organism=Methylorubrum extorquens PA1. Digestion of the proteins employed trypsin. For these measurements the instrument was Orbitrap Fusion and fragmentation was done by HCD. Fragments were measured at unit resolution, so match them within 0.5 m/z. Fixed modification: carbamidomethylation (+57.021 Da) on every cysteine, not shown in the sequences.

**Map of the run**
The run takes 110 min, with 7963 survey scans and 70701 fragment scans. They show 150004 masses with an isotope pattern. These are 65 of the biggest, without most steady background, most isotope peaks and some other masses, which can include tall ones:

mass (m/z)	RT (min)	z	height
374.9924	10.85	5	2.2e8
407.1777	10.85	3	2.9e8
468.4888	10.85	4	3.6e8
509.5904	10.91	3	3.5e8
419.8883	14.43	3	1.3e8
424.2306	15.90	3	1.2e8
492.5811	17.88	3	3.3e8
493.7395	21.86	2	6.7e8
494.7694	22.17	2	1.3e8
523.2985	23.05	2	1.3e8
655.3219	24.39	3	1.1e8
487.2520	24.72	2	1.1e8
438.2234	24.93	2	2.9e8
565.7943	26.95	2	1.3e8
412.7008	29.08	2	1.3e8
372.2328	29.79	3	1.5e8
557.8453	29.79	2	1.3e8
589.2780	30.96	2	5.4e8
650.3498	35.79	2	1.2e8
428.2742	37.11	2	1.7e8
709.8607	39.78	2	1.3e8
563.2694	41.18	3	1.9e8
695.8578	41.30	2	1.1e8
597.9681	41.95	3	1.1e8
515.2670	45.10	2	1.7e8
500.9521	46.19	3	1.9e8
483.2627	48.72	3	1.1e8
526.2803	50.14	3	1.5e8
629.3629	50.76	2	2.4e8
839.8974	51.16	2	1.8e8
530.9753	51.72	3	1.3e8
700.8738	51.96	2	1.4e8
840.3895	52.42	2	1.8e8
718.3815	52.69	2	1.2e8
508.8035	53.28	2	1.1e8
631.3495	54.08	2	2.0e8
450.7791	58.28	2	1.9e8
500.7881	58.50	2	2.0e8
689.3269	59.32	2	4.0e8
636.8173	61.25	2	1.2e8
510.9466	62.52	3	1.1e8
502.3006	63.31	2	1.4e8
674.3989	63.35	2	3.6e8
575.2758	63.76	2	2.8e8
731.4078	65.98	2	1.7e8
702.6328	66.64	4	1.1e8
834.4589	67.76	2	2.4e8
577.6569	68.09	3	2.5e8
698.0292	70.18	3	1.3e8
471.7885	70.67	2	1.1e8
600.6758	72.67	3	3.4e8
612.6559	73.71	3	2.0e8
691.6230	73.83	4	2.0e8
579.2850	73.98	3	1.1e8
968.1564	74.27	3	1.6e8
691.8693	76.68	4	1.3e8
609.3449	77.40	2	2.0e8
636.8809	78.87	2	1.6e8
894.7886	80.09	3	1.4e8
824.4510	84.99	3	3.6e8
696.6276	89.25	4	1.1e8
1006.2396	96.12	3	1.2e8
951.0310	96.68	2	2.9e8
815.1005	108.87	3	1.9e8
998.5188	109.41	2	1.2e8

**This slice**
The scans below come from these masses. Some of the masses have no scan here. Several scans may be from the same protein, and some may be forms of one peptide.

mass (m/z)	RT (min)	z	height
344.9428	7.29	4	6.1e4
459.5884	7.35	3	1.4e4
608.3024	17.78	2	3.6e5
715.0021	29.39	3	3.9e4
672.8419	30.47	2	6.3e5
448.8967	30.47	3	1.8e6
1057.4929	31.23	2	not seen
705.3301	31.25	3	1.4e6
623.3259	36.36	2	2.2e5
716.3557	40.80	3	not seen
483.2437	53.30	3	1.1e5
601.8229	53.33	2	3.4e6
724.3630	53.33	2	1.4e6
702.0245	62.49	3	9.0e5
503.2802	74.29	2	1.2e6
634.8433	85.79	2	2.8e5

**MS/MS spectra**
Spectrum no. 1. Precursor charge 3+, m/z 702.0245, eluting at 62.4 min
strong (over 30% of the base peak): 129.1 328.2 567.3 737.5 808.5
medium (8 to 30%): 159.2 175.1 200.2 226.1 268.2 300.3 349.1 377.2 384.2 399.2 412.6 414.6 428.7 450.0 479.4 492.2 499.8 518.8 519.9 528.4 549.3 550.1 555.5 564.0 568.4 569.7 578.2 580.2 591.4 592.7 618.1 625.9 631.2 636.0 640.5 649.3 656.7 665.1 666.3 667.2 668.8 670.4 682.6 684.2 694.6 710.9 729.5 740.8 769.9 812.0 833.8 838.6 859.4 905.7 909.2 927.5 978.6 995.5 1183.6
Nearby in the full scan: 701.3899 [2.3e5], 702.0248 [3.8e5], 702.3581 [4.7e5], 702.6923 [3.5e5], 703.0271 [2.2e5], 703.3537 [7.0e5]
Suggested sequence: KQDLNAWAAGAGIAAVPAAHDG [99%]
Source protein: VWA domain-containing protein (KEC54_08725, A0AAX3WM68, Methylorubrum extorquens)
Ion assignments: 328.2: y3 +HDG, 399.2: y4 +A, 200.2: y4²⁺, 567.3: y6 +PA, 666.3: y7 +V, 737.5: y8 +A, 808.5: y9 +A, 978.6: y11 +GI, 129.1: b2²⁺ +KQ, 300.3: b5²⁺ +DLN, 670.4: b6 +A, 927.5: b8 +WA, 528.4: b10²⁺ +AG, 564.0: b11²⁺ +A, 1183.6: b12 +G, 549.3: y6-H2O, 159.2: imm(W), 568.4: y6 13C

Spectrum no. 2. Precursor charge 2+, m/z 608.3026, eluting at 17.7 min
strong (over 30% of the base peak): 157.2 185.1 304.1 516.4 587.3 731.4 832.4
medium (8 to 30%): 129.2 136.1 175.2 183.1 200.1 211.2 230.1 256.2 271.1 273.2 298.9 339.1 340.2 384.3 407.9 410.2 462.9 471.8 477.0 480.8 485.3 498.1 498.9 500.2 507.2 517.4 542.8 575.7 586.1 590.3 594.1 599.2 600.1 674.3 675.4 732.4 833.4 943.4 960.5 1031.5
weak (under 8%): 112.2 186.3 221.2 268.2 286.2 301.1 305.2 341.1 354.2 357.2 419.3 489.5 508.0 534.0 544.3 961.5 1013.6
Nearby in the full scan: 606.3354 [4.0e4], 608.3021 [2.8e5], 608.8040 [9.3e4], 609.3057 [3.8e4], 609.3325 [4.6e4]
Suggested sequence: LAAQTGSAPDER [99%]
Source protein: Blue-light-activated histidine kinase (Mchl_1350, B7KR27, Methylorubrum extorquens)
Ion assignments: 175.2: y1 +R, 304.1: y2 +E, 419.3: y3 +D, 516.4: y4 +P, 587.3: y5 +A, 674.3: y6 +S, 731.4: y7 +G, 832.4: y8 +T, 960.5: y9 +Q, 480.8: y9²⁺, 1031.5: y10 +A, 185.1: b2 +LA, 256.2: b3 +A, 384.3: b4 +Q, 485.3: b5 +T, 286.2: y2-H2O, 357.2: y7-H2O²⁺, 943.4: y9-NH3, 157.2: a2, 599.2: prec-H2O²⁺, 517.4: y4 13C, 675.4: y6 13C, 732.4: y7 13C, 833.4: y8 13C, 961.5: y9 13C

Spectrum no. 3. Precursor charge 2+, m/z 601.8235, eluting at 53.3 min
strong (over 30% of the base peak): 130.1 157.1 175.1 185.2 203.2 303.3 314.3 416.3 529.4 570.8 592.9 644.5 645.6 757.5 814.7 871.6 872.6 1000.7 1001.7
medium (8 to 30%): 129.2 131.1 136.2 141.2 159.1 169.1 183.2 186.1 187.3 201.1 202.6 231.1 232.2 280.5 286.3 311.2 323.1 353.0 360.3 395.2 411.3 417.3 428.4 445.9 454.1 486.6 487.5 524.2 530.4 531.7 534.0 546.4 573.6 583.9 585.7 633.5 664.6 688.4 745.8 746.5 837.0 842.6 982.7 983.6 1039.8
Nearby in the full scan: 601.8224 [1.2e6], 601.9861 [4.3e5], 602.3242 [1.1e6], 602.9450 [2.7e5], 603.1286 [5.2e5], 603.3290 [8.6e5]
Suggested sequence: TTEGGLDIIAGR [99%]
Source protein: Pyridoxine 5'-phosphate synthase (pdxJ, A0A2N9AS72, Methylorubrum extorquens)
Ion assignments: 232.2: y2 +GR, 303.3: y3 +A, 416.3: y4 +I, 529.4: y5 +I, 644.5: y6 +D, 757.5: y7 +L, 814.7: y8 +G, 871.6: y9 +G, 1000.7: y10 +E, 203.2: b2 +TT, 157.1: y1-H2O, 185.2: b2-H2O, 314.3: b3-H2O, 175.1: a2 or y1, 592.9: prec-H2O²⁺, 417.3: y4 13C, 530.4: y5 13C, 645.6: y6 13C, 872.6: y9 13C, 1001.7: y10 13C

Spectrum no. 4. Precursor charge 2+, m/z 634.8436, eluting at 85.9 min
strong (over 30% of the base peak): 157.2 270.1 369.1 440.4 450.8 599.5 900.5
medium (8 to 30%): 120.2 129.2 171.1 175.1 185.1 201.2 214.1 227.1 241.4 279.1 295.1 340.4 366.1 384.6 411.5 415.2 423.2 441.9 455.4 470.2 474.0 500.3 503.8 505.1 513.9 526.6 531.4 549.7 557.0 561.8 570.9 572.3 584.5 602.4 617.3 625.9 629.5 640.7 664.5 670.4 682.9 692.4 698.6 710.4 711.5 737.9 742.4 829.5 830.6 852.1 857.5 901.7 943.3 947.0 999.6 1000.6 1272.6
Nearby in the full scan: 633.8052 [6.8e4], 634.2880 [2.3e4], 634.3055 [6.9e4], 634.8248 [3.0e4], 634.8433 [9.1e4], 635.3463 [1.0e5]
Suggested sequence: unidentified

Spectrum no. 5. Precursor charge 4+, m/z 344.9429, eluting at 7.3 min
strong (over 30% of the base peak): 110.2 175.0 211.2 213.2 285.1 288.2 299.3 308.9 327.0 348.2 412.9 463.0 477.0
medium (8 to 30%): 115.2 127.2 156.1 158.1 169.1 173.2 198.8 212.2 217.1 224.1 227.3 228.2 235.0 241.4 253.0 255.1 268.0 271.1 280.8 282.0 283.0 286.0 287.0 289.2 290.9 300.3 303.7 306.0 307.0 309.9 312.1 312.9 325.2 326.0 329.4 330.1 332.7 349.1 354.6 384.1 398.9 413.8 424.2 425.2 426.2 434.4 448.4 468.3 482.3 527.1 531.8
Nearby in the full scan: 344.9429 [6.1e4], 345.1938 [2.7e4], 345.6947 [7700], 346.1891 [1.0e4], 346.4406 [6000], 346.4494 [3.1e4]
Suggested sequence: ARPVRDEAGHLR [99%]
Source protein: Blue-light-activated histidine kinase (Mchl_1350, B7KR27, Methylorubrum extorquens)
Ion assignments: 175.0: y1 +R, 288.2: y2 +L, 425.2: y3 +H, 482.3: y4 +G, 228.2: b2 +AR, 325.2: b3 +P, 424.2: b4 +V, 348.2: b6²⁺ +RD, 412.9: b7²⁺ +E, 448.4: b8²⁺ +A, 299.3: b8³⁺, 477.0: b9²⁺ or y8²⁺, 110.2: imm(H), 426.2: y3 13C

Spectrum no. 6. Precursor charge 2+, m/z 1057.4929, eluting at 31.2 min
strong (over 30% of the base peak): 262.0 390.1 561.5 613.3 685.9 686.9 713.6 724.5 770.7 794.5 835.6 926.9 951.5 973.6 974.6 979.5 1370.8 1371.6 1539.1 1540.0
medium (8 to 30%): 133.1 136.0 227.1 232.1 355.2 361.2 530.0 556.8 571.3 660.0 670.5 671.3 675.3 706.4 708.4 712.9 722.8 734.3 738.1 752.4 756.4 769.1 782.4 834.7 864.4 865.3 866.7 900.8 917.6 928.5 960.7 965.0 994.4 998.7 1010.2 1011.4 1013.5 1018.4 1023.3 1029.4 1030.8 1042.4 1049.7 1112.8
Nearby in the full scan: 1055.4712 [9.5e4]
Suggested sequence: SVTCQPAPGSSAHICTVEGR [90%]
Source protein: Nuclease (KEC54_09025, A0AAX3WJB1, Methylorubrum extorquens)
Ion assignments: 232.1: y2 +GR, 361.2: y3 +E, 561.5: y5 +TV, 834.7: y7 +IC, 1370.8: y13, 685.9: y13²⁺, 1539.1: y15 +PA, 1112.8: y10-NH3, 1371.6: y13 13C

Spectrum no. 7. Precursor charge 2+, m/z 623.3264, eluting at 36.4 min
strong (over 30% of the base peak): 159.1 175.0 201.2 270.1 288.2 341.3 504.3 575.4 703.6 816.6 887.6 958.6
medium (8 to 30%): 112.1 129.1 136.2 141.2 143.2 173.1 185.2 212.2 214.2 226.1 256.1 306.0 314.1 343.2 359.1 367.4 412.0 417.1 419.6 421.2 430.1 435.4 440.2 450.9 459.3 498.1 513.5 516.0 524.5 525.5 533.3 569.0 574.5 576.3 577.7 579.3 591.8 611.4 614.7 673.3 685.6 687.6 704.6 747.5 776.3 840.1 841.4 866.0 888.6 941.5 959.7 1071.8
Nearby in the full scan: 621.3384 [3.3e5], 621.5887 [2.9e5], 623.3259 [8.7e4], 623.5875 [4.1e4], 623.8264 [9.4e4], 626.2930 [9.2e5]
Suggested sequence: ASEAALQASELR [99%]
Source protein: Blue-light-activated histidine kinase (Mchl_1350, B7KR27, Methylorubrum extorquens)
Ion assignments: 175.0: y1 +R, 417.1: y3 +EL, 504.3: y4 +S, 575.4: y5 +A, 703.6: y6 +Q, 816.6: y7 +L, 887.6: y8 +A, 958.6: y9 +A, 159.1: b2 +AS, 359.1: b4 +EA, 430.1: b5 +A, 141.2: b2-H2O, 341.3: b4-H2O, 270.1: b3-H2O or y2-H2O, 288.2: b3 or y2, 941.5: b10-NH3 or y9-NH3, 614.7: prec-H2O²⁺, 576.3: y5 13C, 704.6: y6 13C, 888.6: y8 13C, 959.7: y9 13C

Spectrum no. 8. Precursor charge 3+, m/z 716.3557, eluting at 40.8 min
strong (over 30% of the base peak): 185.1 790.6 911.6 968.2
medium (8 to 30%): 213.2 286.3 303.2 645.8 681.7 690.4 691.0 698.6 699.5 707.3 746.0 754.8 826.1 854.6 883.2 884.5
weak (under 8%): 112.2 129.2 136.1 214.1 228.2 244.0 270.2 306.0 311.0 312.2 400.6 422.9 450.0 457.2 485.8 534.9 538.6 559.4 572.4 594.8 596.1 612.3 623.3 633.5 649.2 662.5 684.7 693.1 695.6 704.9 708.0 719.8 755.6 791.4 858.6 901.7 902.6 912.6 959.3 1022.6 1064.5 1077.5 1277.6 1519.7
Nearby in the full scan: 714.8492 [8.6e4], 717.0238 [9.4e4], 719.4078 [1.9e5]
Suggested sequence: LVLGGGAAEGTGCTLSERDQR [90%]
Source protein: VWA domain-containing protein (KEC54_08725, A0AAX3WM68, Methylorubrum extorquens)
Ion assignments: 303.2: y2 +QR, 690.4: y12²⁺, 754.8: y13²⁺ +E, 826.1: y15²⁺ +AA, 854.6: y16²⁺ +G, 883.2: y17²⁺ +G, 911.6: y18²⁺ +G, 968.2: y19²⁺ +L, 645.8: y19³⁺, 213.2: b2 +LV, 572.4: b13²⁺, 286.3: y2-NH3, 746.0: y13-H2O²⁺, 185.1: a2, 681.7: y12-H2O²⁺ or y12-NH3²⁺, 790.6: y14²⁺ or y6

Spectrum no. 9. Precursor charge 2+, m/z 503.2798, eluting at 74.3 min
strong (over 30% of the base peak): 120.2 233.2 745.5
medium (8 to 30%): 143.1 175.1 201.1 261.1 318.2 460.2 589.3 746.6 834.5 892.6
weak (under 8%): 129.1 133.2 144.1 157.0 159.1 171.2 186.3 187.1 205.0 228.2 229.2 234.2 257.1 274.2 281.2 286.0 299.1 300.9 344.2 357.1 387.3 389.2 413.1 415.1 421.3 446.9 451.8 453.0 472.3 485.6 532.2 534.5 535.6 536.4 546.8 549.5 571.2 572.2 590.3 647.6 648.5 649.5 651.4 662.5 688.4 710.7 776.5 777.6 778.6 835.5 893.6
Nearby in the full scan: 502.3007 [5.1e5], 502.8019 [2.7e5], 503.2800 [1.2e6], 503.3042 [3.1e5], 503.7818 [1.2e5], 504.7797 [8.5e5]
Suggested sequence: LFGVEWVR [99%]
Source protein: Nuclease (KEC54_09025, A0AAX3WJB1, Methylorubrum extorquens)
Ion assignments: 175.1: y1 +R, 274.2: y2 +V, 460.2: y3 +W, 589.3: y4 +E, 688.4: y5 +V, 745.5: y6 +G, 892.6: y7 +F, 261.1: b2 +LF, 318.2: b3 +G, 257.1: y2-NH3, 571.2: y4-H2O, 233.2: a2, 120.2: imm(F), 159.1: imm(W), 590.3: y4 13C, 746.6: y6 13C, 893.6: y7 13C

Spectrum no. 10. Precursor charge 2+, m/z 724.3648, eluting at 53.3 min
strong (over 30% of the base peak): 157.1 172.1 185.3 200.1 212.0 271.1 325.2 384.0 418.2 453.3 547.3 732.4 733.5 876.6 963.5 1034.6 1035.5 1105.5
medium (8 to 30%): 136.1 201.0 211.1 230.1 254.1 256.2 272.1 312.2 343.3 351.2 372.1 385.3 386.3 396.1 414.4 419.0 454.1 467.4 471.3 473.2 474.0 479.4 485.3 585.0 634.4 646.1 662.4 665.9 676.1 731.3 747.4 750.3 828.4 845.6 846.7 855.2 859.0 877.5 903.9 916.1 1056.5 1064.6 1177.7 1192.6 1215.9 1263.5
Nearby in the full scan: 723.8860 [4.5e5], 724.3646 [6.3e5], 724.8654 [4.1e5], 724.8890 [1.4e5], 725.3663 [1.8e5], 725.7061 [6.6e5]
Suggested sequence: ALASAASETVEGWR [99%]
Source protein: Nuclease (KEC54_09025, A0AAX3WJB1, Methylorubrum extorquens)
Ion assignments: 418.2: y3 +GWR, 547.3: y4 +E, 747.4: y6 +TV, 876.6: y7 +E, 963.5: y8 +S, 1034.6: y9 +A, 1105.5: y10 +A, 1192.6: y11 +S, 1263.5: y12 +A, 185.3: b2 +AL, 256.2: b3 +A, 343.3: b4 +S, 414.4: b5 +A, 485.3: b6 +A, 325.2: b4-H2O, 467.4: b6-H2O, 157.1: a2, 419.0: y3 13C, 877.5: y7 13C, 1035.5: y9 13C

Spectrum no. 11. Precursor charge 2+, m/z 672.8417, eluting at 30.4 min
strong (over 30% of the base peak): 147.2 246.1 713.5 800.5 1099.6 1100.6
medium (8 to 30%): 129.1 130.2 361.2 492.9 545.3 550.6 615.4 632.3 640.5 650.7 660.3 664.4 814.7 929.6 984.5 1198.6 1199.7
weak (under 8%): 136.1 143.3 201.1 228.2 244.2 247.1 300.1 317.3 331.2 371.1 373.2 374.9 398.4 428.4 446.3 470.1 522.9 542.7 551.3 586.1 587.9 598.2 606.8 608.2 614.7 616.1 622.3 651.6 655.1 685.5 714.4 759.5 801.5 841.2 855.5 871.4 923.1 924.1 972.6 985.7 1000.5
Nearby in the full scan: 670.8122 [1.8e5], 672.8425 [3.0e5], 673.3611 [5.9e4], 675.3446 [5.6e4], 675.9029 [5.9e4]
Suggested sequence: LSGSADAPTVEAAR [99%]
Source protein: Uncharacterized protein (Mchl_1677, B7KTL3, Methylorubrum extorquens)
Ion assignments: 246.1: y2 +AR, 446.3: y4 +EA, 545.3: y5 +V, 814.7: y8 +APT, 929.6: y9 +D, 201.1: b2 +LS, 800.5: b9, 1099.6: b12 +VEA, 228.2: y2-H2O, 300.1: y3-NH3, 428.4: y4-H2O, 398.4: b5-H2O, 801.5: b9 13C, 1100.6: b12 13C

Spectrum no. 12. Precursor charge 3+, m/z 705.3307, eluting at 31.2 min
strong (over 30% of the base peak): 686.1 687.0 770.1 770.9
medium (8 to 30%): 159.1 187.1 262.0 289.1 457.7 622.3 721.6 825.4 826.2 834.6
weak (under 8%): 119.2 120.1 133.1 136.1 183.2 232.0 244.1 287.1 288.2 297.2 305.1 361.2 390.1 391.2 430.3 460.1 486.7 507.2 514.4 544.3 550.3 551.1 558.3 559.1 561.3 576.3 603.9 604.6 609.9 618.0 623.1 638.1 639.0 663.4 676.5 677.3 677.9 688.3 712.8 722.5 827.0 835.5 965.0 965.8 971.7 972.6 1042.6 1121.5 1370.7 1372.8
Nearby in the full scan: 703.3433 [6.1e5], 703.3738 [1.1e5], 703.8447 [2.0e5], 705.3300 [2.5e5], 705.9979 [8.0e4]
The same neutral mass as scan 6, at another charge and at about the same time. Recurring here: that scan's y2, y5, y7, y13 and y13²⁺.
Suggested sequence: SVTCQPAPGSSAHICTVEGR [99%]
Source protein: Nuclease (KEC54_09025, A0AAX3WJB1, Methylorubrum extorquens)
Ion assignments: 232.0: y2 +GR, 561.3: y5 +TVE, 834.6: y7 +IC, 971.7: y8 +H, 1042.6: y9 +A, 1370.7: y13, 686.1: y13²⁺, 457.7: y13³⁺, 721.6: y14²⁺ +A, 770.1: y15²⁺ +P, 187.1: b2 +SV, 288.2: b3 +T, 576.3: b5 +CQ, 289.1: b5²⁺, 544.3: y5-NH3, 430.3: b4-H2O, 558.3: b5-H2O, 159.1: a2, 972.6: y8 13C

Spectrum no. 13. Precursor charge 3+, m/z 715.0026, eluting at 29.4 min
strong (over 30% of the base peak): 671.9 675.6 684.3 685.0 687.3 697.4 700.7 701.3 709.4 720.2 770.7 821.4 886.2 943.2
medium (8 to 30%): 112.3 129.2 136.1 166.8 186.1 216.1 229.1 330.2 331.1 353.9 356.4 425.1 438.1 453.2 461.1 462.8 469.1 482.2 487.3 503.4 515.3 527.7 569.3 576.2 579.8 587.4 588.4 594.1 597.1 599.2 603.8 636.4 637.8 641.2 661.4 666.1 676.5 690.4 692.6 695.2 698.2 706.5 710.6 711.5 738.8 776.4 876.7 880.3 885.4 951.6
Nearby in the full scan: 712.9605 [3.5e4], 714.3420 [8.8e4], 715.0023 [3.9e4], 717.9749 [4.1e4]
Suggested sequence: [Carbamyl]-SKDETTAPPEAPVSEDDRR [45%]; else SK[Carbamyl]DETTAPPEAPVSEDDRR [30%]; else anything else [25%]
The fragments leave the site open.
Source protein: Nuclease (KEC54_09025, A0AAX3WJB1, Methylorubrum extorquens), if the peptide is right
Ion assignments (top candidate): 690.4: y5, 487.3: y8²⁺ +PVS, 587.4: y10²⁺ +EA, 720.2: y13²⁺ +APP, 770.7: y14²⁺ +T, 885.4: y16²⁺ +ET, 943.2: y17²⁺ +D, 671.9: y18³⁺ +K, 503.4: b4, 776.4: b7 +TTA, 687.3: b6-H2O, 684.3: y12²⁺ or b13²⁺, 709.4: prec-H2O³⁺

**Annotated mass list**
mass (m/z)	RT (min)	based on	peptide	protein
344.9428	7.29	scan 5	ARPVRDEAGHLR	Blue-light-activated histidine kinase (B7KR27)
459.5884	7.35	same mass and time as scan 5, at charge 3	ARPVRDEAGHLR	Blue-light-activated histidine kinase (B7KR27)
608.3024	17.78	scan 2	LAAQTGSAPDER	Blue-light-activated histidine kinase (B7KR27)
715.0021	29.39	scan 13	[Carbamyl]-SKDETTAPPEAPVSEDDRR (only a guess)	Nuclease (A0AAX3WJB1), if the peptide is right
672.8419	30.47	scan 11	LSGSADAPTVEAAR	Uncharacterized protein (B7KTL3)
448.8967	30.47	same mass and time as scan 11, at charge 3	LSGSADAPTVEAAR	Uncharacterized protein (B7KTL3)
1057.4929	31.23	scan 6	SVTCQPAPGSSAHICTVEGR	Nuclease (A0AAX3WJB1)
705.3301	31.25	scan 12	SVTCQPAPGSSAHICTVEGR	Nuclease (A0AAX3WJB1)
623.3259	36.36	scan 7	ASEAALQASELR	Blue-light-activated histidine kinase (B7KR27)
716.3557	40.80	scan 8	LVLGGGAAEGTGCTLSERDQR	VWA domain-containing protein (A0AAX3WM68)
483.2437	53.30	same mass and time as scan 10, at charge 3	ALASAASETVEGWR	Nuclease (A0AAX3WJB1)
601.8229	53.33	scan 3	TTEGGLDIIAGR	pdxJ
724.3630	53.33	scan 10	ALASAASETVEGWR	Nuclease (A0AAX3WJB1)
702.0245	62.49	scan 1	KQDLNAWAAGAGIAAVPAAHDG	VWA domain-containing protein (A0AAX3WM68)
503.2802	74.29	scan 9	LFGVEWVR	Nuclease (A0AAX3WJB1)
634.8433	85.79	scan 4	unlabelled	-

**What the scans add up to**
- Scans 1 and 8: 2 peptides of VWA domain-containing protein (KEC54_08725, A0AAX3WM68, Methylorubrum extorquens). These scans cover residues 14-34 and 366-387 of its 387 residues.
- Scans 2, 5 and 7: 3 peptides of Blue-light-activated histidine kinase (Mchl_1350, B7KR27, Methylorubrum extorquens). These scans cover residues 251-262, 303-314 and 404-415 of its 1016 residues.
- Scans 6, 9, 10 and 12: 3 peptides of Nuclease (KEC54_09025, A0AAX3WJB1, Methylorubrum extorquens). These scans cover residues 153-166, 356-363 and 378-397 of its 436 residues. Scan 13 may belong here too.